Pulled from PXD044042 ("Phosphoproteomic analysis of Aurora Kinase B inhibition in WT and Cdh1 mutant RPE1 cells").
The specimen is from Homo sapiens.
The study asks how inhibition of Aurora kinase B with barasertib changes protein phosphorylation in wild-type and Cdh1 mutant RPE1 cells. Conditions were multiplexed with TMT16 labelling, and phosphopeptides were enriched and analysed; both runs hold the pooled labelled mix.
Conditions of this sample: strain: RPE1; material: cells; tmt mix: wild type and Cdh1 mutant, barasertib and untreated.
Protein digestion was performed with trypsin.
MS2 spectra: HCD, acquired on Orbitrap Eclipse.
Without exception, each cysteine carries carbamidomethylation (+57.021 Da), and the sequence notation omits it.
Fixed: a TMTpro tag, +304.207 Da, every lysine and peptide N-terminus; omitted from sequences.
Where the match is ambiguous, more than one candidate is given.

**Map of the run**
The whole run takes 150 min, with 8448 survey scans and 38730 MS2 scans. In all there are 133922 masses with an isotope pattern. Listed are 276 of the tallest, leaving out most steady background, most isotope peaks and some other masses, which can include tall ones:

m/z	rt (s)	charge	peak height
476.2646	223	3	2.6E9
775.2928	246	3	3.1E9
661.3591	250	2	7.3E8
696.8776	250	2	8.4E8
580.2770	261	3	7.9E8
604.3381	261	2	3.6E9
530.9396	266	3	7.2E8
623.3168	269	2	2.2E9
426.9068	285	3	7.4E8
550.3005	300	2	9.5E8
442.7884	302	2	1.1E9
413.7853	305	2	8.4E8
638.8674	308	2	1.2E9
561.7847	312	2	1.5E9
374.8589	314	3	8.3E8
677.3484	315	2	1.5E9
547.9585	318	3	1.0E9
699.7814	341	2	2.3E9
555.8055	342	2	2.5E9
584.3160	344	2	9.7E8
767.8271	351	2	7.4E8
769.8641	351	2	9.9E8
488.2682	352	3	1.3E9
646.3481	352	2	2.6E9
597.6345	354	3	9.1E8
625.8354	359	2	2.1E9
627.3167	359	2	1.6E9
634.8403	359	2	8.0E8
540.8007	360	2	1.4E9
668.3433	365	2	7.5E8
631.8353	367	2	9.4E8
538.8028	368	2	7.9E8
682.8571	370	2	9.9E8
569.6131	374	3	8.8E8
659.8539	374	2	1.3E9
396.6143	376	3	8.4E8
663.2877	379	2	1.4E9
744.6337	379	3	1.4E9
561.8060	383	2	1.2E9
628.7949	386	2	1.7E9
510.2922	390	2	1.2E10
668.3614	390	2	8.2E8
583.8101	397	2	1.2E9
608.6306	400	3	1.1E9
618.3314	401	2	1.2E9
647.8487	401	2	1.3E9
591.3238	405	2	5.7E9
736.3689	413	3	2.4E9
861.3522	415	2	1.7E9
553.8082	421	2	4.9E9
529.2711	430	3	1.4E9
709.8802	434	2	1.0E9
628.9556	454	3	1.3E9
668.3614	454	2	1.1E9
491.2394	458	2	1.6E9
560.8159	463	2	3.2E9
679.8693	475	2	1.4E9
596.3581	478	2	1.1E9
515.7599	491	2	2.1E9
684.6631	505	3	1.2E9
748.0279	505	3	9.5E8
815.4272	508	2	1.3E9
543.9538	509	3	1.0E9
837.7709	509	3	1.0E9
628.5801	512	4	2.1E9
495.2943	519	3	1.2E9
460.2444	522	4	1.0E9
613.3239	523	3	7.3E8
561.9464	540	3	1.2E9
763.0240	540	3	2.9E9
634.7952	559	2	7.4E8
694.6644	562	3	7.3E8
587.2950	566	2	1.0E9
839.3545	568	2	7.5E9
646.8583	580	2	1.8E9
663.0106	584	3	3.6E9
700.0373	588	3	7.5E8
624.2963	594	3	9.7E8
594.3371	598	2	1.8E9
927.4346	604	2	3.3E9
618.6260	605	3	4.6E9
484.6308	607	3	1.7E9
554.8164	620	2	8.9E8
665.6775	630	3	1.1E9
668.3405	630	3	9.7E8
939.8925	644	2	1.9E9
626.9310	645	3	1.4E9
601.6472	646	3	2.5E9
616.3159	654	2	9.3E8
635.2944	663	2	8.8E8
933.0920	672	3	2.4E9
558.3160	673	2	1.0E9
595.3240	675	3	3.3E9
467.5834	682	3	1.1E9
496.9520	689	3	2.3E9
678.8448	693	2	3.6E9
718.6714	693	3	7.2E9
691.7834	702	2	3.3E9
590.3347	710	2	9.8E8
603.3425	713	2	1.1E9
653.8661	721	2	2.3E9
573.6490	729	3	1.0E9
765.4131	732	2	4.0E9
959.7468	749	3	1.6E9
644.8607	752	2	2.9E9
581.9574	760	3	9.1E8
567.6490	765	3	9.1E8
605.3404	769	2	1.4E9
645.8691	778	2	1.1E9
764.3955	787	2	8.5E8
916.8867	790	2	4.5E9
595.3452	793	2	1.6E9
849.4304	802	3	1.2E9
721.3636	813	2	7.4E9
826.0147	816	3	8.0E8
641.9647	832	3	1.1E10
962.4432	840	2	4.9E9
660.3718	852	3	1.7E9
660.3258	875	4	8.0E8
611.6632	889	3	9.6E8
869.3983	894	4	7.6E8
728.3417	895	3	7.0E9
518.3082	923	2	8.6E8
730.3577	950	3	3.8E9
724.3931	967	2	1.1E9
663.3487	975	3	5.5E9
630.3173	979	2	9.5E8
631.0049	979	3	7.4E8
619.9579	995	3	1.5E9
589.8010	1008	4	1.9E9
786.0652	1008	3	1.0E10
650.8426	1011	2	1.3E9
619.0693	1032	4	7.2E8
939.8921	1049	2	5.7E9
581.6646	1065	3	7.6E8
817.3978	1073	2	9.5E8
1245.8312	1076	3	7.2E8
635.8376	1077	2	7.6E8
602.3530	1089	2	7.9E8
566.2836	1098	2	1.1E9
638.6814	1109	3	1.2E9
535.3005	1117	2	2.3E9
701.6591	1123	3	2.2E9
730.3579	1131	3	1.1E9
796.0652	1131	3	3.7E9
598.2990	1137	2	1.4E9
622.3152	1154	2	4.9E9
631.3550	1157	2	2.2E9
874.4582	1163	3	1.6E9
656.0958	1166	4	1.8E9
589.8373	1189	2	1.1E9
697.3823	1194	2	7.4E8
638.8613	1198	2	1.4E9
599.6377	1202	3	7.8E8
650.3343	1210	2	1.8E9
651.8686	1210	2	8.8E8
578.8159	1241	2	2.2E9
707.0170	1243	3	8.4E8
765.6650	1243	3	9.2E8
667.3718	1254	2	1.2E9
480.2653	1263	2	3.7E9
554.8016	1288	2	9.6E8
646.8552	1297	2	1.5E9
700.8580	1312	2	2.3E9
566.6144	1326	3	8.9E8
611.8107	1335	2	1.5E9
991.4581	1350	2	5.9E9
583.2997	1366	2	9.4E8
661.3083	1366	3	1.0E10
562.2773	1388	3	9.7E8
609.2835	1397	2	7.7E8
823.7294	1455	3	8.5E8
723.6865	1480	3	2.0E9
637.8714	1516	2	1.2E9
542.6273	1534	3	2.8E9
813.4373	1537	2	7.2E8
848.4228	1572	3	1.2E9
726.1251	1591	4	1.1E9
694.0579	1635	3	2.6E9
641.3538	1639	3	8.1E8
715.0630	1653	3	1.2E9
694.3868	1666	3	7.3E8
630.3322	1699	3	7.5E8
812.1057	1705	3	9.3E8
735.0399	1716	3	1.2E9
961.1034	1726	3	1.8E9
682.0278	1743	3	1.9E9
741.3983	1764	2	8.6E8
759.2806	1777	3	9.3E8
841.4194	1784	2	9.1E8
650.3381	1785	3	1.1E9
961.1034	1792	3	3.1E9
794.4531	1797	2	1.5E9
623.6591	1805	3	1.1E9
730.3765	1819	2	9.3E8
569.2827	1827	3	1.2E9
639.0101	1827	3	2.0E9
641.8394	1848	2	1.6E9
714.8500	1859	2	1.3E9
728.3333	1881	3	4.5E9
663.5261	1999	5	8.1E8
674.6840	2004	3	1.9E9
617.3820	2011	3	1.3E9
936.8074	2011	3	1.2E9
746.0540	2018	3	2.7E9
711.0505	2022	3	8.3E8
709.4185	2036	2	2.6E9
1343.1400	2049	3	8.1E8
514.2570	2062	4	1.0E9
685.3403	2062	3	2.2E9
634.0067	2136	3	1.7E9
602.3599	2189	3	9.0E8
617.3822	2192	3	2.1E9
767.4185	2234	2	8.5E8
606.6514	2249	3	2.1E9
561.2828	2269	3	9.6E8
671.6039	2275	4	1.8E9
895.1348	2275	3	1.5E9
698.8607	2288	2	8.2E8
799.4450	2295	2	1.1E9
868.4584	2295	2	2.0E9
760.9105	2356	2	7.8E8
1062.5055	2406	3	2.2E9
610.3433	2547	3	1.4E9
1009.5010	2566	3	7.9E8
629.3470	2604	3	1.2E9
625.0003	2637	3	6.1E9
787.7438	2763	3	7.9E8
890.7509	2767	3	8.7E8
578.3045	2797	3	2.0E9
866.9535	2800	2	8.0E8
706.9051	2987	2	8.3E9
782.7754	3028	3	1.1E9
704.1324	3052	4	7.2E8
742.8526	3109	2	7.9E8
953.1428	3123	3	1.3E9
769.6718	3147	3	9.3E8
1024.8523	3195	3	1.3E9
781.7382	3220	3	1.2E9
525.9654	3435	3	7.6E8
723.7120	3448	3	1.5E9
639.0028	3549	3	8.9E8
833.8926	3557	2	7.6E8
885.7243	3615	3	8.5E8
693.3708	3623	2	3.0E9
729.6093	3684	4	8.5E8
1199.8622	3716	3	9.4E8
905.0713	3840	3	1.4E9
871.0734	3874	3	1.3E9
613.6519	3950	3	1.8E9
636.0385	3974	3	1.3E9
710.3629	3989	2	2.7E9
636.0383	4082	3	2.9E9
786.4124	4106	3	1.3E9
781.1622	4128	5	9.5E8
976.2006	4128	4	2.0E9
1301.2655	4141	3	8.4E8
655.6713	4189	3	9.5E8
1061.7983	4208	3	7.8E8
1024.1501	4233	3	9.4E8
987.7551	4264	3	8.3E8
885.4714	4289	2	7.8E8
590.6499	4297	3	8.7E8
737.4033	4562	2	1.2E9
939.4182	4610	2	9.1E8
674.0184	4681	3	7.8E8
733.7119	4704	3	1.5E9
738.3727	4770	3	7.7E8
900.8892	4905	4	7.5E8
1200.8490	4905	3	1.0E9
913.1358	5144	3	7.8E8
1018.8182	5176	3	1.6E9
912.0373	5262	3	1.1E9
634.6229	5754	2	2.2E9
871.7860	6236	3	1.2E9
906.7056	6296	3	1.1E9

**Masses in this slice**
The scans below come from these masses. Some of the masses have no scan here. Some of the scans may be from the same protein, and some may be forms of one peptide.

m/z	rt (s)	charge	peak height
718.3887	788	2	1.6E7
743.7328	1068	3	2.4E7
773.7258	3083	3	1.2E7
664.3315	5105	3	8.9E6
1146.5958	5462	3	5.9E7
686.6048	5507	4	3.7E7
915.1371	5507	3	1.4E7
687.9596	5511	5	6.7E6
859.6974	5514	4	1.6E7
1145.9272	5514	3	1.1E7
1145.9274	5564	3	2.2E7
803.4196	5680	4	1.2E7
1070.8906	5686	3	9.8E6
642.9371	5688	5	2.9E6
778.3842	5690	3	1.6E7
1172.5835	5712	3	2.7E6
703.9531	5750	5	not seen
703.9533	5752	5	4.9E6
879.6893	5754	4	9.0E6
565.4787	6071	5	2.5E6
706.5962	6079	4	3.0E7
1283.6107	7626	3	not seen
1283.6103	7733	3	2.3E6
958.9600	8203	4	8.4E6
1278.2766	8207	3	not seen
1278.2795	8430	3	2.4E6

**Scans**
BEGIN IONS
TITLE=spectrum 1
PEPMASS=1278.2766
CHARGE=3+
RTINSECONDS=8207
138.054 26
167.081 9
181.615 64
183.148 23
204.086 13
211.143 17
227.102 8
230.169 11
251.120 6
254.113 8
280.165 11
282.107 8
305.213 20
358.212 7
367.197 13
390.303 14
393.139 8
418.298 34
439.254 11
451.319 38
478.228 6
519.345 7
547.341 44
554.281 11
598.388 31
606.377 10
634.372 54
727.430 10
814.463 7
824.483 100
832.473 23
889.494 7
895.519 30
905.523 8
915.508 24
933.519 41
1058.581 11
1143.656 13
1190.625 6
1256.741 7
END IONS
First choice: LESPTTPLLDDMDGSQDS[+79.9663]PIFMYAPEFK (prob. 0.70) / LESPTTPLLDDMDGS[+79.9663]QDSPIFMYAPEFK (prob. 0.20)
The doubt is over which residue is modified.
Source protein: Thioredoxin-interacting protein (TXNIP, Q9H3M7)
Ions assigned, taking the likeliest candidate:
183.148,internal-PL-CO
211.143,internal-PL
227.102,internal-PE
305.213,tag ion
358.212,internal-PIF
390.303,a1
418.298,b1
439.254,y5-H2O++
451.319,y1
519.345,a2
547.341,b2
554.281,internal-PLLDD
598.388,y2
606.377,a3
634.372,b3
727.430,y3
814.463,b5-H2O
824.483,y4
832.473,b5
895.519,y5
905.523,a6
915.508,b6-H2O
933.519,b6
1058.581,y6
1143.656,b8
1256.741,b9

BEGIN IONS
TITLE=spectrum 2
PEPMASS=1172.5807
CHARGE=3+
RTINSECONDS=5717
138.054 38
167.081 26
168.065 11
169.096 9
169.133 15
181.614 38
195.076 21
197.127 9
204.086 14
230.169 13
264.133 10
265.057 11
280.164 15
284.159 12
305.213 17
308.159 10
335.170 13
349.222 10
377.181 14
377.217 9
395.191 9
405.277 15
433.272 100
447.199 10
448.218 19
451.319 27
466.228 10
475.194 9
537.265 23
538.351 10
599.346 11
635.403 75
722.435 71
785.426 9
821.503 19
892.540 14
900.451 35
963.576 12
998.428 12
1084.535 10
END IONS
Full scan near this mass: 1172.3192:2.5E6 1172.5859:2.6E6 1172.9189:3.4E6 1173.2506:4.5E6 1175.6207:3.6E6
First choice: QPS[+79.9663]WDPSPVSSTVPAPS[+79.9663]PLSAAAVSPSK (prob. 0.40) / QPS[+79.9663]WDPSPVSS[+79.9663]TVPAPSPLSAAAVSPSK (prob. 0.15) / QPS[+79.9663]WDPSPVS[+79.9663]STVPAPSPLSAAAVSPSK (prob. 0.15) / QPS[+79.9663]WDPSPVSSTVPAPSPLS[+79.9663]AAAVSPSK (prob. 0.10)
The doubt is over which residue is modified.
Source protein: Reticulon-4 (RTN4, Q9NQC3), if the peptide is right
Ions assigned, taking the likeliest candidate:
169.096,internal-PA
169.133,internal-PV-CO
197.127,internal-PV
265.057,internal-PS[+79.9663]
284.159,internal-SPV
305.213,tag ion
405.277,a1
433.272,b1
451.319,y1
475.194,internal-PS[+79.9663]PL
538.351,y2
599.346,b3-H3PO4
635.403,y3
722.435,y4
785.426,b4-H3PO4
821.503,y5
892.540,y6
900.451,b5-H3PO4
963.576,y7
998.428,b5
1084.535,b7-H3PO4

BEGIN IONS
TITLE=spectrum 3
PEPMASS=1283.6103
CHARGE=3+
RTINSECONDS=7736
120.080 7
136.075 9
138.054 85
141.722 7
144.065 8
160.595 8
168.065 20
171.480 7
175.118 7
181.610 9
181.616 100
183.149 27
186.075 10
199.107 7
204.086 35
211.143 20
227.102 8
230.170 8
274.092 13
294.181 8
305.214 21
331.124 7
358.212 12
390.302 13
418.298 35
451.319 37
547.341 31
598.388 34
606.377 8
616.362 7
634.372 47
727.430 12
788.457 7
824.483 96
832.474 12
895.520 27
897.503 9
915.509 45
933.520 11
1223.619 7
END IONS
First choice: LESPTT[+79.9663]PLLDDMDGSQDSPIFM[+15.9949]YAPEFK (prob. 0.55) / LESPTT[+79.9663]PLLDDM[+15.9949]DGSQDSPIFMYAPEFK (prob. 0.20) / LESPTTPLLDDM[+15.9949]DGSQDS[+79.9663]PIFMYAPEFK (prob. 0.05)
The doubt is over which residue is modified.
Source protein: Thioredoxin-interacting protein (TXNIP, Q9H3M7)
Ions assigned, taking the likeliest candidate:
120.080,F immonium
136.075,Y immonium
183.149,internal-PL-CO
199.107,internal-PT
211.143,internal-PL
227.102,internal-PE
305.214,tag ion
331.124,internal-SQD
358.212,internal-PIF
390.302,a1
418.298,b1
451.319,y1
547.341,b2
598.388,y2
606.377,a3
616.362,b3-H2O
634.372,b3
727.430,y3
824.483,y4
832.474,b5
895.520,y5
915.509,b6-H3PO4
1223.619,b8

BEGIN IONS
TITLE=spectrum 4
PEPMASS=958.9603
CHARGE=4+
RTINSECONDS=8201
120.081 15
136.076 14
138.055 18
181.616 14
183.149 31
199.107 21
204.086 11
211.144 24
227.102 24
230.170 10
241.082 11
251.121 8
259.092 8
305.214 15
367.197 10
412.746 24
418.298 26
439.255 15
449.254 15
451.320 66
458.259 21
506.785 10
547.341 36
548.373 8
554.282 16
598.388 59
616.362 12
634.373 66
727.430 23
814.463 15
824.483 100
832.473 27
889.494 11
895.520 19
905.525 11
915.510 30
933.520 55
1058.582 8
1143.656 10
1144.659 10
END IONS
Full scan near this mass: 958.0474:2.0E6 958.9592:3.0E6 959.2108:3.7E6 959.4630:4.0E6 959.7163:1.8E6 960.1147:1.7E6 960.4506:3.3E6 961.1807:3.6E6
First choice: LESPTTPLLDDMDGSQDS[+79.9663]PIFMYAPEFK (prob. 0.70) / LESPTTPLLDDMDGS[+79.9663]QDSPIFMYAPEFK (prob. 0.15)
The doubt is over which residue is modified.
Source protein: Thioredoxin-interacting protein (TXNIP, Q9H3M7)
Ions assigned, taking the likeliest candidate:
120.081,F immonium
136.076,Y immonium
183.149,internal-PL-CO
199.107,internal-PT
211.144,internal-PL
227.102,internal-PE
305.214,tag ion
412.746,y4++
418.298,b1
439.255,y5-H2O++
451.320,y1
547.341,b2
554.282,internal-PLLDD
598.388,y2
616.362,b3-H2O
634.373,b3
727.430,y3
814.463,b5-H2O
824.483,y4
832.473,b5
895.520,y5
905.525,a6
915.510,b6-H2O
933.520,b6
1058.582,y6
1143.656,b8
1144.659,b8 M+1

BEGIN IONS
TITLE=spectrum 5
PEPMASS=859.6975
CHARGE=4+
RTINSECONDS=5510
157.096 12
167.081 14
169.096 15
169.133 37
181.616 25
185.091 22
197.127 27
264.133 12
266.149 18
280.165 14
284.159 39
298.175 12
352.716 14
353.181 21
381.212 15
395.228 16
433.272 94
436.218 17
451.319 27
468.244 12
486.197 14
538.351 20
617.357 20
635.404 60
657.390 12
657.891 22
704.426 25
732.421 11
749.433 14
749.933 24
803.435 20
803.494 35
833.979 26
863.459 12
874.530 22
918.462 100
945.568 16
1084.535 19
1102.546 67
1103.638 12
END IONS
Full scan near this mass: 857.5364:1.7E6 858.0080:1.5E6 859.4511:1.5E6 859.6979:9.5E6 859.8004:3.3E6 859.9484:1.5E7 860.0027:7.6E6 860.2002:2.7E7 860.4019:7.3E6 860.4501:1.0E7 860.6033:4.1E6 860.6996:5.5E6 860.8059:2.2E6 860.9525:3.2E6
First choice: QPSWDPSPVSSTVPAPSPLSAAAVS[+79.9663]PSK (prob. 0.99)
Source protein: Reticulon-4 (RTN4, Q9NQC3)
Ions assigned:
157.096,internal-PS-CO
167.081,internal-PS-H2O
169.096,internal-PA
169.133,internal-PV-CO
185.091,internal-PS
197.127,internal-PV
266.149,internal-PAP
280.165,internal-TVP-H2O
284.159,internal-SPV
298.175,internal-TVP
352.716,y4-H3PO4++
353.181,internal-PAPS
381.212,internal-PSPV
395.228,internal-PSPL
433.272,b1
451.319,y1
468.244,internal-PSPVS
486.197,internal-PSWD
538.351,y2
617.357,b3
635.404,y3
657.390,y11-H3PO4++
704.426,y4-H3PO4
749.433,y13-H3PO4++
749.933,y13-H3PO4++ M+1
803.435,b4
803.494,y5-H3PO4
874.530,y6-H3PO4
918.462,b5
945.568,y7-H3PO4
1084.535,b7-H2O
1102.546,b7
1103.638,y9-H3PO4

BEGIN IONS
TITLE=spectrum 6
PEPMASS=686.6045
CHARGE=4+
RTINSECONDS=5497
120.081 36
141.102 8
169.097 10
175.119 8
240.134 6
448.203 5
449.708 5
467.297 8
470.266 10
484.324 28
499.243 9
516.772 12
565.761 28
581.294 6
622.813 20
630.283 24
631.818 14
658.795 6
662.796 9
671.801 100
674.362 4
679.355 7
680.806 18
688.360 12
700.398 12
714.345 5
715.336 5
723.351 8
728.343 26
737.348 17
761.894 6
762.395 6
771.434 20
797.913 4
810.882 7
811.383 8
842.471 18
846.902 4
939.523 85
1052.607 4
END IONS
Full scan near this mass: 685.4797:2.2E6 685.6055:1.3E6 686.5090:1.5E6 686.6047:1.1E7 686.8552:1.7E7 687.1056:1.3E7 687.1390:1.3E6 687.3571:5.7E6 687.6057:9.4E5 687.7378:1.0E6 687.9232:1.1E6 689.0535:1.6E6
First choice: RGS[+79.9663]SGSVDETLFALPAASEPVIR (prob. 0.35) / RGSS[+79.9663]GSVDETLFALPAASEPVIR (prob. 0.35) / RGSSGS[+79.9663]VDETLFALPAASEPVIR (prob. 0.30)
The doubt is over which residue is modified.
Source protein: Reticulon-4 (RTN4, Q9NQC3)
Ions assigned, taking the likeliest candidate:
120.081,F immonium
141.102,internal-PA-CO
169.097,internal-PA
175.119,y1
240.134,internal-PAA
449.708,b6-H2O++
467.297,y4-NH3
470.266,y9++
484.324,y4
499.243,b7-H2O++
516.772,b8-H3PO4++
565.761,b8++
581.294,b9-H3PO4++
630.283,b9++
631.818,b10-H3PO4++
671.801,b10-H2O++
680.806,b10++
688.360,b11-H3PO4++
700.398,y6
728.343,b11-H2O++
737.348,b11++
761.894,b12-H3PO4++
762.395,b12-H3PO4++ M+1
771.434,y7
810.882,b12++
811.383,b5-H2O
842.471,y8
939.523,y9
1052.607,y10

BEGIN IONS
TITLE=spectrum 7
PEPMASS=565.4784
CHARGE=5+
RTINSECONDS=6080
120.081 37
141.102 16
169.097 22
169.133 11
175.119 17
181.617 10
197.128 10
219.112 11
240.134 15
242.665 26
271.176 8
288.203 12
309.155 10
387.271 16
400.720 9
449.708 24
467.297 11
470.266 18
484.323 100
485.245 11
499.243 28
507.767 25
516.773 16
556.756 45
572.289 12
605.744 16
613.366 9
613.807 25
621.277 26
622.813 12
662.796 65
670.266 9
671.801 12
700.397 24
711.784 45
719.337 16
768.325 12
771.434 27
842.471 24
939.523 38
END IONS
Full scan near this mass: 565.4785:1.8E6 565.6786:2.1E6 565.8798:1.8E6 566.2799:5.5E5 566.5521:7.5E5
First choice: RGSS[+79.9663]GS[+79.9663]VDETLFALPAASEPVIR (prob. 0.40) / RGS[+79.9663]SGS[+79.9663]VDETLFALPAASEPVIR (prob. 0.30) / RGS[+79.9663]S[+79.9663]GSVDETLFALPAASEPVIR (prob. 0.25)
The doubt is over which residue is modified.
Source protein: Reticulon-4 (RTN4, Q9NQC3)
Ions assigned, taking the likeliest candidate:
120.081,F immonium
141.102,internal-PA-CO
169.097,internal-PA
169.133,internal-PV-CO
175.119,y1
197.128,internal-PV
219.112,internal-FA
240.134,internal-PAA
242.665,y4++
271.176,y2-NH3
288.203,y2
387.271,y3
449.708,b6-H3PO4++
467.297,y4-NH3
470.266,y9++
484.323,y4
499.243,b7-H3PO4++
556.756,b8-H3PO4++
605.744,b8++
613.366,y5
621.277,b9-H3PO4++
670.266,b9++
671.801,b10-H3PO4++
700.397,y6
711.784,b10-H2O++
768.325,b11-H2O++
771.434,y7
842.471,y8
939.523,y9

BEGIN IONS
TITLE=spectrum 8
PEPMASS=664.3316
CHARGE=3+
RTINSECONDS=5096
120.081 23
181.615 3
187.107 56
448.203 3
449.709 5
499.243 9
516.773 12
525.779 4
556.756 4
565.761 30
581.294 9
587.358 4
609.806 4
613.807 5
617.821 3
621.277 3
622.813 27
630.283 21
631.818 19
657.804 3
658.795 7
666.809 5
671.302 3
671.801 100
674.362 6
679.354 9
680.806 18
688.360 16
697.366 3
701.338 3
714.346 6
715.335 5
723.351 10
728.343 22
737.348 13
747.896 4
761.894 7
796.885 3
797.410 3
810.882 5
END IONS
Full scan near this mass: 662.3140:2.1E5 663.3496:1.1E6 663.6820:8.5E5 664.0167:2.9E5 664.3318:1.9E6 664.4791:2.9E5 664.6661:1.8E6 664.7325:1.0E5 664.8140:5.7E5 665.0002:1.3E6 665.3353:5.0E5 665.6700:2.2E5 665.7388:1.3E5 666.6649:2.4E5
First choice: RGSSGS[+79.9663]VDETLFALPA (prob. 0.55) / RGSS[+79.9663]GSVDETLFALPA (prob. 0.20) / RGS[+79.9663]SGSVDETLFALPA (prob. 0.15)
The doubt is over which residue is modified.
Source protein: Reticulon-4 (RTN4, Q9NQC3)
Ions assigned, taking the likeliest candidate:
120.081,F immonium
187.107,y2
449.709,b6-H2O++
499.243,b7-H2O++
516.773,b8-H3PO4++
556.756,b8-H2O++
565.761,b8++
581.294,b9-H3PO4++
587.358,b3-H2O
621.277,b9-H2O++
630.283,b9++
631.818,b10-H3PO4++
671.801,b10-H2O++
680.806,b10++
688.360,b11-H3PO4++
728.343,b11-H2O++
737.348,b11++
761.894,b12-H3PO4++
797.410,b13-H3PO4++
810.882,b12++

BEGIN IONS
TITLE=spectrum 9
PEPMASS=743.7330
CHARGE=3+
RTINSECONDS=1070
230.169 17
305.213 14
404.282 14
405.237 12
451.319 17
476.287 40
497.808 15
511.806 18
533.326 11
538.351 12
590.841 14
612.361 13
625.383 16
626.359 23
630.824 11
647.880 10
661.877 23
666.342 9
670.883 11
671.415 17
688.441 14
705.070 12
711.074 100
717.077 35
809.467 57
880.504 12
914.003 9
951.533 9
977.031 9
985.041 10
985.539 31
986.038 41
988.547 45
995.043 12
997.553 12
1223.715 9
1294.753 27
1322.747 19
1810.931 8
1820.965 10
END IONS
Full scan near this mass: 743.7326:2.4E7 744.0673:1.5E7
First choice: VQRPPS[+79.9663]AASAAPSSSK (prob. 0.99)
Source protein: Nucleoporin NUP188 (NUP188, Q5SRE5)
Ions assigned:
305.213,tag ion
404.282,b1
405.237,y5++
451.319,y1
476.287,b6-H3PO4++
511.806,b7-H3PO4++
538.351,y2
590.841,b9-H3PO4++
625.383,y3
626.359,b10-H3PO4++
630.824,b9-H2O++
661.877,b11-H3PO4++
666.342,b10-H2O++
671.415,b3-NH3
688.441,b3
711.074,p-H3PO4+++
809.467,y5
880.504,y6
951.533,y7
1322.747,b11-H3PO4

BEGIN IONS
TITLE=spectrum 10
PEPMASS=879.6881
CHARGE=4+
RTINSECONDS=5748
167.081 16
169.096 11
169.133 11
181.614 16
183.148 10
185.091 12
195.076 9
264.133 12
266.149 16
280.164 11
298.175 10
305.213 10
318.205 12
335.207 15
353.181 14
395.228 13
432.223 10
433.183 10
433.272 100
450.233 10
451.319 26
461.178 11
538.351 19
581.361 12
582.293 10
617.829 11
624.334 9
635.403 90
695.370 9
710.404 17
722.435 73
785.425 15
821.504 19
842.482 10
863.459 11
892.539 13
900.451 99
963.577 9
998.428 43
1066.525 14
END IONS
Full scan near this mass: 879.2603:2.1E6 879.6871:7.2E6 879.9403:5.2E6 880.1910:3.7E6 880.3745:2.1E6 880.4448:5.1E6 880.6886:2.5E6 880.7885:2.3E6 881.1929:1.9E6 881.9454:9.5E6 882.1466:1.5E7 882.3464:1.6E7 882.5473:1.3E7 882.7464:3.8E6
Relative to scan 5, this peptide measures about 79.96 Da heavier. Recurring here: that scan's b1, y1, y2 and y3. Moved by the same mass: that scan's b5 to 998.428.
First choice: QPS[+79.9663]WDPS[+79.9663]PVSSTVPAPSPLSAAAVSPSK (prob. 0.65) / QPS[+79.9663]WDPSPVSS[+79.9663]TVPAPSPLSAAAVSPSK (prob. 0.05) / QPS[+79.9663]WDPSPVS[+79.9663]STVPAPSPLSAAAVSPSK (prob. 0.05)
The doubt is over which residue is modified.
Source protein: Reticulon-4 (RTN4, Q9NQC3), if the peptide is right
Ions assigned, taking the likeliest candidate:
167.081,internal-PS-H2O
169.096,internal-PA
185.091,internal-PS
266.149,internal-PAP
280.164,internal-TVP-H2O
298.175,internal-TVP
305.213,tag ion
318.205,y3++
353.181,internal-PAPS
395.228,internal-PSPL
433.272,b1
450.233,internal-PAPSP
451.319,y1
461.178,internal-PS[+79.9663]PV
538.351,y2
635.403,y3
722.435,y4
785.425,b4-H3PO4
821.504,y5
842.482,y15++
892.539,y6
900.451,b5-H3PO4
963.577,y7
998.428,b5

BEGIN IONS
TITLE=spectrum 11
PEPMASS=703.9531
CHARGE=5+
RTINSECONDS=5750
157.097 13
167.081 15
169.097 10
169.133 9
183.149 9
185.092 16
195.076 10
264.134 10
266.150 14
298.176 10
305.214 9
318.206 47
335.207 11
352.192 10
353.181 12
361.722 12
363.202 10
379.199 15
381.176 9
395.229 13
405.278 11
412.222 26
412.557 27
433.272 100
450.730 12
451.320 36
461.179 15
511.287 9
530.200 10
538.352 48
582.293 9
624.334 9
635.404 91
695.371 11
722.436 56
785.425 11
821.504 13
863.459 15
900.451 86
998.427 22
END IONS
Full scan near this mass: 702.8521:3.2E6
Compared with scan 5, the neutral mass is about 79.97 Da heavier. The peaks in common include scan 5's b1, y1, y2 and y3. Shifted by that mass: scan 5's b5 to 998.427.
First choice: QPS[+79.9663]WDPS[+79.9663]PVSSTVPAPSPLSAAAVSPSK (prob. 0.55) / QPS[+79.9663]WDPSPVSSTVPAPS[+79.9663]PLSAAAVSPSK (prob. 0.15) / QPS[+79.9663]WDPSPVSS[+79.9663]TVPAPSPLSAAAVSPSK (prob. 0.05) / QPS[+79.9663]WDPSPVS[+79.9663]STVPAPSPLSAAAVSPSK (prob. 0.05)
The doubt is over which residue is modified.
Source protein: Reticulon-4 (RTN4, Q9NQC3)
Ions assigned, taking the likeliest candidate:
157.097,internal-PS-CO
167.081,internal-PS-H2O
169.097,internal-PA
185.092,internal-PS
266.150,internal-PAP
298.176,internal-TVP
305.214,tag ion
318.206,y3++
353.181,internal-PAPS
361.722,y4++
395.229,internal-PSPL
405.278,a1
433.272,b1
451.320,y1
461.179,internal-PS[+79.9663]PV
511.287,internal-PLSAAA
538.352,y2
635.404,y3
722.436,y4
785.425,b4-H3PO4
821.504,y5
900.451,b5-H3PO4
998.427,b5

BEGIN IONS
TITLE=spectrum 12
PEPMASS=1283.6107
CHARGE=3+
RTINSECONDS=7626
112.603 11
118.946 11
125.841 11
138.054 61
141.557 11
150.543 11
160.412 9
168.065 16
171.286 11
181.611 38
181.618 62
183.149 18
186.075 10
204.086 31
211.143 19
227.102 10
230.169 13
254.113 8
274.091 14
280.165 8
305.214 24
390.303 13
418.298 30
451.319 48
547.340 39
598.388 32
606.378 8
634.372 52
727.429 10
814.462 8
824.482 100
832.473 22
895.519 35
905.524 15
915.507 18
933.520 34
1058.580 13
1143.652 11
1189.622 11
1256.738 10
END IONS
First choice: LESPTTPLLDDM[+15.9949]DGSQDS[+79.9663]PIFMYAPEFK (prob. 0.80) / LESPTTPLLDDM[+15.9949]DGS[+79.9663]QDSPIFMYAPEFK (prob. 0.20)
The doubt is over which residue is modified.
Source protein: Thioredoxin-interacting protein (TXNIP, Q9H3M7)
Ions assigned, taking the likeliest candidate:
183.149,internal-PL-CO
211.143,internal-PL
227.102,internal-PE
305.214,tag ion
390.303,a1
418.298,b1
451.319,y1
547.340,b2
598.388,y2
606.378,a3
634.372,b3
727.429,y3
814.462,b5-H2O
824.482,y4
832.473,b5
895.519,y5
905.524,a6
915.507,b6-H2O
933.520,b6
1058.580,y6
1143.652,b8
1189.622,y7
1256.738,b9

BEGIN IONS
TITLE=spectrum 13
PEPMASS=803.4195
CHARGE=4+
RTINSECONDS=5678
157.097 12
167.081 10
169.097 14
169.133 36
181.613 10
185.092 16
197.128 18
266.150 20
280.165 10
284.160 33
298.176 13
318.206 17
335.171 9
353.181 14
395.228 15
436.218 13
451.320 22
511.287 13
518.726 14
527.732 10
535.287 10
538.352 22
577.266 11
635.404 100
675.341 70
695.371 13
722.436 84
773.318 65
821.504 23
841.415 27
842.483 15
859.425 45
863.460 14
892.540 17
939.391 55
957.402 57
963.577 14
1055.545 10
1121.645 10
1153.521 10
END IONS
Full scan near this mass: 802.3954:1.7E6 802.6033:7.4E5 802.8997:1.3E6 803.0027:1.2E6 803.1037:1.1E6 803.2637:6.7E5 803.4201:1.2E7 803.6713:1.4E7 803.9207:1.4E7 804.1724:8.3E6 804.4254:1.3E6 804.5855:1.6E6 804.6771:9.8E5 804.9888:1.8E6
Against scan 5, the neutral mass is about 225.11 Da lighter. Recurring here: that scan's y1, y2 and y3.
First choice: S[+79.9663]WDPSPVSSTVPAPSPLSAAAVSPSK (prob. 0.90)
Source protein: Reticulon-4 (RTN4, Q9NQC3)
Ions assigned:
157.097,internal-PS-CO
167.081,internal-PS-H2O
169.097,internal-PA
169.133,internal-PV-CO
185.092,internal-PS
197.128,internal-PV
266.150,internal-PAP
280.165,internal-TVP-H2O
284.160,internal-SPV
298.176,internal-TVP
318.206,y3++
353.181,internal-PAPS
395.228,internal-PSPL
451.320,y1
511.287,internal-PLSAAA
538.352,y2
635.404,y3
675.341,b3-H3PO4
722.436,y4
773.318,b3
821.504,y5
842.483,y15++
859.425,b5-H3PO4
892.540,y6
939.391,b5-H2O
957.402,b5
963.577,y7
1055.545,b7-H3PO4
1121.645,y9
1153.521,b7

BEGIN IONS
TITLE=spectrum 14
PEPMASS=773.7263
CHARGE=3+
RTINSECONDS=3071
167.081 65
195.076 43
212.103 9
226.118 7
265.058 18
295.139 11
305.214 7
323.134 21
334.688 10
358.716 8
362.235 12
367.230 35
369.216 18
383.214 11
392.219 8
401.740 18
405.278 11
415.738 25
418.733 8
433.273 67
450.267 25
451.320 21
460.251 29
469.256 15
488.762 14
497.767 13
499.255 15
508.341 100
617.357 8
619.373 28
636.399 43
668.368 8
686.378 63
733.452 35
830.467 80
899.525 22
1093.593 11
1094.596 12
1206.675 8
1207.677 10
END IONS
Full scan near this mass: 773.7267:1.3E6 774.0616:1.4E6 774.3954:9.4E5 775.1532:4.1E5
First choice: GAPSS[+79.9663]PATGVLPS[+79.9663]PQGK (prob. 0.98)
Source protein: Nucleoporin NUP188 (NUP188, Q5SRE5)
Ions assigned:
226.118,internal-PQ
265.058,internal-S[+79.9663]P
305.214,tag ion
358.716,y4-NH3++
362.235,b1
367.230,y4++
401.740,y5-H3PO4++
405.278,a2
433.273,b2
450.267,y6-H3PO4++
451.320,y1
499.255,y6++
508.341,y2
617.357,b4
619.373,y3-NH3
636.399,y3
686.378,b5-H3PO4
733.452,y4
899.525,y6-H3PO4

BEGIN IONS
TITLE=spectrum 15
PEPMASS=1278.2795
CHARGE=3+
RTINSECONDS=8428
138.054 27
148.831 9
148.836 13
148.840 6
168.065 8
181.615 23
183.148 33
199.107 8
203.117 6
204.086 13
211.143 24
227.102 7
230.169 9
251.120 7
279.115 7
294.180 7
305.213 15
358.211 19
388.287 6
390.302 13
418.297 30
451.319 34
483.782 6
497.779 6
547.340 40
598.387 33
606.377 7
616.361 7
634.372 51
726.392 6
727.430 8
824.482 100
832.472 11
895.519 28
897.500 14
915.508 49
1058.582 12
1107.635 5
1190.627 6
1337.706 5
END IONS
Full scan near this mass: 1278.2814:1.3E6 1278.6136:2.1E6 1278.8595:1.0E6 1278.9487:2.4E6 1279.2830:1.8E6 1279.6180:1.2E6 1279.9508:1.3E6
First choice: LESPTT[+79.9663]PLLDDMDGSQDSPIFMYAPEFK (prob. 0.75) / LESPTTPLLDDMDGSQDS[+79.9663]PIFMYAPEFK (prob. 0.10)
The doubt is over which residue is modified.
Source protein: Thioredoxin-interacting protein (TXNIP, Q9H3M7)
Ions assigned, taking the likeliest candidate:
183.148,internal-PL-CO
199.107,internal-PT
211.143,internal-PL
227.102,internal-PE
251.120,internal-FM-CO
279.115,internal-FM
305.213,tag ion
358.211,internal-PIF
390.302,a1
418.297,b1
451.319,y1
547.340,b2
598.387,y2
606.377,a3
616.361,b3-H2O
634.372,b3
727.430,y3
824.482,y4
832.472,b5
895.519,y5
915.508,b6-H3PO4
1058.582,y6

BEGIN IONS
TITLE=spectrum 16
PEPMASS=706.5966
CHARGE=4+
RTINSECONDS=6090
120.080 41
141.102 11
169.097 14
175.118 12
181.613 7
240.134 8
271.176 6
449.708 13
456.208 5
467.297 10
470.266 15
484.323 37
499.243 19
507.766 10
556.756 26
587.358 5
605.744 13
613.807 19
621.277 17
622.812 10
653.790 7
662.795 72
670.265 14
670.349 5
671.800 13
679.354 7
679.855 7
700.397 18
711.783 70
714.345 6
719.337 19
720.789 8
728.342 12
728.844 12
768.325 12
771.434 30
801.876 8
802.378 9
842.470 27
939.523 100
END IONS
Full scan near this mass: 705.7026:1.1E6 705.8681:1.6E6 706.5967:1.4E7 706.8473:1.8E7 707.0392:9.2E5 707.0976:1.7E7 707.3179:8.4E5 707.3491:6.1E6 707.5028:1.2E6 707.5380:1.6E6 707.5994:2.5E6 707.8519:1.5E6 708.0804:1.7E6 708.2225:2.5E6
First choice: RGS[+79.9663]SGS[+79.9663]VDETLFALPAASEPVIR (prob. 0.35) / RGS[+79.9663]S[+79.9663]GSVDETLFALPAASEPVIR (prob. 0.35) / RGSS[+79.9663]GS[+79.9663]VDETLFALPAASEPVIR (prob. 0.30)
The doubt is over which residue is modified.
Source protein: Reticulon-4 (RTN4, Q9NQC3)
Ions assigned, taking the likeliest candidate:
120.080,F immonium
141.102,internal-PA-CO
169.097,internal-PA
175.118,y1
240.134,internal-PAA
271.176,y2-NH3
449.708,b6-H3PO4++
456.208,internal-PAASE
467.297,y4-NH3
470.266,y9++
484.323,y4
499.243,b7-H3PO4++
556.756,b8-H3PO4++
587.358,b3-H3PO4
605.744,b8++
621.277,b9-H3PO4++
670.265,b9++
671.800,b10-H3PO4++
700.397,y6
711.783,b10-H2O++
720.789,b10++
728.342,b11-H3PO4++
728.844,b11-H3PO4++ M+1
768.325,b11-H2O++
771.434,y7
801.876,b12-H3PO4++
802.378,b12-H3PO4++ M+1
842.470,y8
939.523,y9

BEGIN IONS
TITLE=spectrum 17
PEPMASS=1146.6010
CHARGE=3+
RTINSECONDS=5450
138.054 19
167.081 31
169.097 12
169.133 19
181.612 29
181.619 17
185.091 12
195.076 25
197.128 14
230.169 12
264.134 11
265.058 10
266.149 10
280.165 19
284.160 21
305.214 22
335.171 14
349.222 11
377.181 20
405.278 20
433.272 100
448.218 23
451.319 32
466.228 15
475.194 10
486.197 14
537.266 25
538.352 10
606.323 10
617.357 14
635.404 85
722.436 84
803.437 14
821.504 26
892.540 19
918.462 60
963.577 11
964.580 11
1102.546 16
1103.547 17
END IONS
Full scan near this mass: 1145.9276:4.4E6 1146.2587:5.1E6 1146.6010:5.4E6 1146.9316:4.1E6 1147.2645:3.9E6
First choice: QPSWDPSPVSSTVPAPS[+79.9663]PLSAAAVSPSK at M+2 (prob. 0.35) / QPSWDPSPVS[+79.9663]STVPAPSPLSAAAVSPSK at M+2 (prob. 0.15) / QPSWDPSPVSS[+79.9663]TVPAPSPLSAAAVSPSK at M+2 (prob. 0.15) / QPSWDPSPVSSTVPAPSPLS[+79.9663]AAAVSPSK at M+2 (prob. 0.10)
The doubt is over which residue is modified.
Source protein: Reticulon-4 (RTN4, Q9NQC3), if the peptide is right
Ions assigned, taking the likeliest candidate:
167.081,internal-PS-H2O
169.097,internal-PA
169.133,internal-PV-CO
185.091,internal-PS
197.128,internal-PV
265.058,internal-PS[+79.9663]
266.149,internal-PAP
284.160,internal-SPV
305.214,tag ion
405.278,a1
433.272,b1
451.319,y1
475.194,internal-PS[+79.9663]PL
486.197,internal-PSWD
538.352,y2
617.357,b3
635.404,y3
722.436,y4
803.437,b4
821.504,y5
892.540,y6
918.462,b5
963.577,y7
964.580,y7 M+1
1102.546,b7
1103.547,b7 M+1

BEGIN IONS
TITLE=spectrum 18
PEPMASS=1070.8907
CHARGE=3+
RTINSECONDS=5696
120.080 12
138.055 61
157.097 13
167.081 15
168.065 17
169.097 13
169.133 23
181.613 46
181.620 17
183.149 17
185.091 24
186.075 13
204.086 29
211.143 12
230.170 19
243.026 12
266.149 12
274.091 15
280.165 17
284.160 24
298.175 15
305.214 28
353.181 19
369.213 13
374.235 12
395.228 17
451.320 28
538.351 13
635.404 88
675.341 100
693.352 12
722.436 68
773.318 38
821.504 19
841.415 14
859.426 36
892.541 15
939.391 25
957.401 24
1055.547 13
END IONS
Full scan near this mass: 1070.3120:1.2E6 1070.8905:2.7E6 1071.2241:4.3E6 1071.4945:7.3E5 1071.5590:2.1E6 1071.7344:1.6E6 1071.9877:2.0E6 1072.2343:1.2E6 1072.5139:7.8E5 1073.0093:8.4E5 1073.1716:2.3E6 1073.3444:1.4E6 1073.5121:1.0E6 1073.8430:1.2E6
Same neutral mass as scan 13, at another charge and at about the same time. The peaks in common include that scan's b3, b5, y1, y2, y3, y4, y5 and y6.
First choice: S[+79.9663]WDPSPVSSTVPAPSPLSAAAVSPSK (prob. 0.90)
Source protein: Reticulon-4 (RTN4, Q9NQC3)
Ions assigned:
157.097,internal-PS-CO
167.081,internal-PS-H2O
169.097,internal-PA
183.149,internal-PL-CO
185.091,internal-PS
211.143,internal-PL
266.149,internal-PAP
280.165,internal-TVP-H2O
284.160,internal-SPV
298.175,internal-TVP
305.214,tag ion
353.181,internal-PAPS
369.213,internal-TVPA
395.228,internal-PSPL
451.320,y1
538.351,y2
635.404,y3
675.341,b3-H3PO4
722.436,y4
773.318,b3
821.504,y5
859.426,b5-H3PO4
892.541,y6
939.391,b5-H2O
957.401,b5
1055.547,b7-H3PO4

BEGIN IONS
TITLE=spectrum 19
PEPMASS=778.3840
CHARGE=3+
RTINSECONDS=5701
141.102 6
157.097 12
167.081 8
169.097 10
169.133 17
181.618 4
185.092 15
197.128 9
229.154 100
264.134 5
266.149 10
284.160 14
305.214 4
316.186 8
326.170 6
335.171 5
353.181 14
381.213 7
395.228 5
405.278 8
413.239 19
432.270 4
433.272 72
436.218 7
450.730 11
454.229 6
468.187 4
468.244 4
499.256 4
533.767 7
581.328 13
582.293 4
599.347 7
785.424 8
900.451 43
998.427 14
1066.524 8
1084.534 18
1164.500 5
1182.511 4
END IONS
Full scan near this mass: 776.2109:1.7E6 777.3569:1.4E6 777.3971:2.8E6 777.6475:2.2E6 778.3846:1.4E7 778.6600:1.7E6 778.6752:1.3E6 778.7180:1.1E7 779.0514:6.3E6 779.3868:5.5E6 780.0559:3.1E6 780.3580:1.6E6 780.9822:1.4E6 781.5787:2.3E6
First choice: QPS[+79.9663]WDPSPVSSTVPAPSPL (prob. 0.99)
Source protein: Reticulon-4 (RTN4, Q9NQC3)
Ions assigned:
141.102,internal-PA-CO
157.097,internal-PS-CO
167.081,internal-PS-H2O
169.097,internal-PA
169.133,internal-PV-CO
185.092,internal-PS
197.128,internal-PV
229.154,y2
266.149,internal-PAP
284.160,internal-SPV
305.214,tag ion
316.186,y3
353.181,internal-PAPS
381.213,internal-PSPV
395.228,y4-H2O
405.278,a1
413.239,y4
433.272,b1
468.244,internal-PSPVS
581.328,y6
599.347,b3-H3PO4
785.424,b4-H3PO4
900.451,b5-H3PO4
998.427,b5
1084.534,b7-H3PO4
1164.500,b7-H2O
1182.511,b7

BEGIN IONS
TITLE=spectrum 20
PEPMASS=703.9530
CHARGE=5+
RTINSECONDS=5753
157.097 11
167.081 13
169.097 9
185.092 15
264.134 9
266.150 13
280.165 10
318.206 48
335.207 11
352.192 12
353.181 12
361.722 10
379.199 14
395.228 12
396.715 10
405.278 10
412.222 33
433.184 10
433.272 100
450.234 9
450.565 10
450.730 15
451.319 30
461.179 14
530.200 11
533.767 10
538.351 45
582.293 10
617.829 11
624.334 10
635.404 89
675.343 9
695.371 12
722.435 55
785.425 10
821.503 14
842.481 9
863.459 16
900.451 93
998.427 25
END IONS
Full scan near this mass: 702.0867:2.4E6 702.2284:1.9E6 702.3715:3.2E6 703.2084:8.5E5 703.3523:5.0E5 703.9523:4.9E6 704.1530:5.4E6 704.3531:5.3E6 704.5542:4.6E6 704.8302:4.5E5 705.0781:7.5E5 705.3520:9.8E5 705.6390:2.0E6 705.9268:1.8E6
Compared with scan 5, this peptide measures about 79.97 Da heavier. The peaks in common include that scan's b1, y1, y2 and y3. Moved by the same mass: scan 5's b5 to 998.427.
First choice: QPS[+79.9663]WDPS[+79.9663]PVSSTVPAPSPLSAAAVSPSK (prob. 0.70) / QPS[+79.9663]WDPSPVSS[+79.9663]TVPAPSPLSAAAVSPSK (prob. 0.05) / QPS[+79.9663]WDPSPVS[+79.9663]STVPAPSPLSAAAVSPSK (prob. 0.05)
The doubt is over which residue is modified.
Source protein: Reticulon-4 (RTN4, Q9NQC3), if the peptide is right
Ions assigned, taking the likeliest candidate:
157.097,internal-PS-CO
167.081,internal-PS-H2O
169.097,internal-PA
185.092,internal-PS
266.150,internal-PAP
318.206,y3++
353.181,internal-PAPS
361.722,y4++
395.228,internal-PSPL
405.278,a1
433.272,b1
450.234,internal-PAPSP
451.319,y1
461.179,internal-PS[+79.9663]PV
538.351,y2
635.404,y3
722.435,y4
785.425,b4-H3PO4
821.503,y5
842.481,y15++
900.451,b5-H3PO4
998.427,b5

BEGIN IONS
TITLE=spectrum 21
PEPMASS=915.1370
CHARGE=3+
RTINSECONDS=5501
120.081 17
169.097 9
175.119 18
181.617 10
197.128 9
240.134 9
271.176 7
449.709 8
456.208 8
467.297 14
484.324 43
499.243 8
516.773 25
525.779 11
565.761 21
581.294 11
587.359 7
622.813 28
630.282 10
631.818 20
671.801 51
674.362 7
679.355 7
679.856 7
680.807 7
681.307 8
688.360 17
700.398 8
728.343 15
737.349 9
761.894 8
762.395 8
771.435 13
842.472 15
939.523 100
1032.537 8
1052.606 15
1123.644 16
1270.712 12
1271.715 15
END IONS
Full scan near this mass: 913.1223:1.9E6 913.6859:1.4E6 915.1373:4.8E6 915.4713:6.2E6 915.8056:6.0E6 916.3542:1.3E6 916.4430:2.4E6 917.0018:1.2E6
First choice: RGS[+79.9663]SGSVDETLFALPAASEPVIR (prob. 0.40) / RGSSGS[+79.9663]VDETLFALPAASEPVIR (prob. 0.30) / RGSS[+79.9663]GSVDETLFALPAASEPVIR (prob. 0.25)
The doubt is over which residue is modified.
Source protein: Reticulon-4 (RTN4, Q9NQC3)
Ions assigned, taking the likeliest candidate:
120.081,F immonium
169.097,internal-PA
175.119,y1
197.128,internal-PV
240.134,internal-PAA
271.176,y2-NH3
449.709,b6-H2O++
456.208,internal-PAASE
467.297,y4-NH3
484.324,y4
499.243,b7-H2O++
516.773,b8-H3PO4++
565.761,b8++
581.294,b9-H3PO4++
587.359,b3-H3PO4
630.282,b9++
631.818,b10-H3PO4++
671.801,b10-H2O++
680.807,b10++
681.307,b10++ M+1
688.360,b11-H3PO4++
700.398,y6
728.343,b11-H2O++
737.349,b11++
761.894,b12-H3PO4++
762.395,b12-H3PO4++ M+1
771.435,y7
842.472,y8
939.523,y9
1032.537,b8-H3PO4
1052.606,y10
1123.644,y11
1270.712,y12
1271.715,y12 M+1

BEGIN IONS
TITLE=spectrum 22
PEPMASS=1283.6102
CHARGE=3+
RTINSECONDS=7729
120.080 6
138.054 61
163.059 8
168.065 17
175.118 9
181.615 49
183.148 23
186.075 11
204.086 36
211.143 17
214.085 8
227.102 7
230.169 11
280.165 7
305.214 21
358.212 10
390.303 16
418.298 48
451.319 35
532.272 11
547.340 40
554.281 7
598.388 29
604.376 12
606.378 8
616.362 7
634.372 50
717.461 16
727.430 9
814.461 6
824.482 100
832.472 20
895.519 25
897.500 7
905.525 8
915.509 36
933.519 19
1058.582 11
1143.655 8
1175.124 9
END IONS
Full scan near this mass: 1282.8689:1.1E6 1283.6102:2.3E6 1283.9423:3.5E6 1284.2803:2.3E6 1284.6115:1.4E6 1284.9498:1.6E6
First choice: LESPTTPLLDDM[+15.9949]DGSQDS[+79.9663]PIFMYAPEFK (prob. 0.50) / LESPTTPLLDDMDGS[+79.9663]QDSPIFM[+15.9949]YAPEFK (prob. 0.25) / LESPTTPLLDDM[+15.9949]DGS[+79.9663]QDSPIFMYAPEFK (prob. 0.15)
The doubt is over which residue is modified.
Source protein: Thioredoxin-interacting protein (TXNIP, Q9H3M7)
Ions assigned, taking the likeliest candidate:
120.080,F immonium
183.148,internal-PL-CO
211.143,internal-PL
227.102,internal-PE
305.214,tag ion
358.212,internal-PIF
390.303,a1
418.298,b1
451.319,y1
547.340,b2
554.281,internal-PLLDD
598.388,y2
606.378,a3
616.362,b3-H2O
634.372,b3
727.430,y3
814.461,b5-H2O
824.482,y4
832.472,b5
895.519,y5
905.525,a6
915.509,b6-H2O
933.519,b6
1058.582,y6
1143.655,b8

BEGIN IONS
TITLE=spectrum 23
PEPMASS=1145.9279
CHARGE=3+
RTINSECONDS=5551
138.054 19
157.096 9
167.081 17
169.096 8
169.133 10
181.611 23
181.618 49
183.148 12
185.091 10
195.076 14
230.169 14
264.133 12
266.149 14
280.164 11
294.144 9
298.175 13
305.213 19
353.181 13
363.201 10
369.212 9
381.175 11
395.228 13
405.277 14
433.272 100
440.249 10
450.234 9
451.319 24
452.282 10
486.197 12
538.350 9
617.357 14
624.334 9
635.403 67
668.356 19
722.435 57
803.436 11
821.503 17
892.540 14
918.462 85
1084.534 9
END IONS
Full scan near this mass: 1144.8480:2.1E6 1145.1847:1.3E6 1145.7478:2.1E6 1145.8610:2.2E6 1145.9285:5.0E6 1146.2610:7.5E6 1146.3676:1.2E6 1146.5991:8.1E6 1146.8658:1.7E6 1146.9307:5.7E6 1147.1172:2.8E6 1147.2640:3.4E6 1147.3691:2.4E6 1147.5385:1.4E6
The same neutral mass as scan 5, at another charge. A modification may sit on another residue here, which would move the fragments between the two sites. Recurring here: scan 5's b1, b3, b4, b5, y1, y2 and y3.
First choice: QPSWDPS[+79.9663]PVSSTVPAPSPLSAAAVSPSK (prob. 0.65) / QPSWDPSPVSSTVPAPS[+79.9663]PLSAAAVSPSK (prob. 0.10)
The doubt is over which residue is modified.
Source protein: Reticulon-4 (RTN4, Q9NQC3), if the peptide is right
Ions assigned, taking the likeliest candidate:
157.096,internal-PS-CO
167.081,internal-PS-H2O
169.096,internal-PA
185.091,internal-PS
266.149,internal-PAP
280.164,internal-TVP-H2O
298.175,internal-TVP
305.213,tag ion
353.181,internal-PAPS
369.212,internal-TVPA
395.228,internal-PSPL
405.277,a1
433.272,b1
440.249,internal-PLSAA
450.234,internal-PAPSP
451.319,y1
486.197,internal-PSWD
538.350,y2
617.357,b3
635.403,y3
722.435,y4
803.436,b4
821.503,y5
892.540,y6
918.462,b5
1084.534,b7-H3PO4

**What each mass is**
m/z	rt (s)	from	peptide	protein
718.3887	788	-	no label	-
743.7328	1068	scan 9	VQRPPS[+79.9663]AASAAPSSSK	NUP188
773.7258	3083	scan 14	GAPSS[+79.9663]PATGVLPS[+79.9663]PQGK	NUP188
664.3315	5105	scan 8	RGSSGS[+79.9663]VDETLFALPA (site uncertain)	RTN4
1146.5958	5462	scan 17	QPSWDPSPVSSTVPAPS[+79.9663]PLSAAAVSPSK at M+2 (only a guess)	RTN4, if the peptide is right
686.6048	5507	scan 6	RGS[+79.9663]SGSVDETLFALPAASEPVIR (site uncertain)	RTN4
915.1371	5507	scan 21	RGS[+79.9663]SGSVDETLFALPAASEPVIR (site uncertain)	RTN4
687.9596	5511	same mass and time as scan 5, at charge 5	QPSWDPSPVSSTVPAPSPLSAAAVS[+79.9663]PSK	RTN4
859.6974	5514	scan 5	QPSWDPSPVSSTVPAPSPLSAAAVS[+79.9663]PSK	RTN4
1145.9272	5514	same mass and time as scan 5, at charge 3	QPSWDPSPVSSTVPAPSPLSAAAVS[+79.9663]PSK	RTN4
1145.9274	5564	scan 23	QPSWDPS[+79.9663]PVSSTVPAPSPLSAAAVSPSK (uncertain)	RTN4, if the peptide is right
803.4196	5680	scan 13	S[+79.9663]WDPSPVSSTVPAPSPLSAAAVSPSK	RTN4
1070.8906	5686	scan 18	S[+79.9663]WDPSPVSSTVPAPSPLSAAAVSPSK	RTN4
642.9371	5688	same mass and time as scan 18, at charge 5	S[+79.9663]WDPSPVSSTVPAPSPLSAAAVSPSK	RTN4
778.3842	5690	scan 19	QPS[+79.9663]WDPSPVSSTVPAPSPL	RTN4
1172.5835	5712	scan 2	QPS[+79.9663]WDPSPVSSTVPAPS[+79.9663]PLSAAAVSPSK (only a guess)	RTN4, if the peptide is right
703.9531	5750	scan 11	QPS[+79.9663]WDPS[+79.9663]PVSSTVPAPSPLSAAAVSPSK (site uncertain)	RTN4
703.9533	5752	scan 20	QPS[+79.9663]WDPS[+79.9663]PVSSTVPAPSPLSAAAVSPSK (uncertain)	RTN4, if the peptide is right
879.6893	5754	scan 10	QPS[+79.9663]WDPS[+79.9663]PVSSTVPAPSPLSAAAVSPSK (uncertain)	RTN4, if the peptide is right
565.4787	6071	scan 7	RGSS[+79.9663]GS[+79.9663]VDETLFALPAASEPVIR (site uncertain)	RTN4
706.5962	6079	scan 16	RGS[+79.9663]SGS[+79.9663]VDETLFALPAASEPVIR (site uncertain)	RTN4
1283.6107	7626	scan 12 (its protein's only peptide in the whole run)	LESPTTPLLDDM[+15.9949]DGSQDS[+79.9663]PIFMYAPEFK (site uncertain)	TXNIP (rests on one peptide)
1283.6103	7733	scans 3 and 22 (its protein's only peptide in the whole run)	LESPTT[+79.9663]PLLDDMDGSQDSPIFM[+15.9949]YAPEFK (site uncertain)	TXNIP (rests on one peptide)
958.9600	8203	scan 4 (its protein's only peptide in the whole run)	LESPTTPLLDDMDGSQDS[+79.9663]PIFMYAPEFK (site uncertain)	TXNIP (rests on one peptide)
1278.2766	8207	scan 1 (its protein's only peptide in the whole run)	LESPTTPLLDDMDGSQDS[+79.9663]PIFMYAPEFK (site uncertain)	TXNIP (rests on one peptide)
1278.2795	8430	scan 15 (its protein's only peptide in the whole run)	LESPTT[+79.9663]PLLDDMDGSQDSPIFMYAPEFK (site uncertain)	TXNIP (rests on one peptide)

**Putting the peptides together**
- Scans 5, 6, 7, 8, 11, 13, 16, 18, 19 and 21: 5 peptides of Reticulon-4 (RTN4, Q9NQC3). These scans cover residues 105-132 and 179-201 of its 1192 residues. Scans 2, 10, 17, 20 and 23 may belong here too.
- Scans 9 and 14: 2 peptides of Nucleoporin NUP188 (NUP188, Q5SRE5). These scans cover residues 1518-1533 and 1705-1721 of its 1749 residues.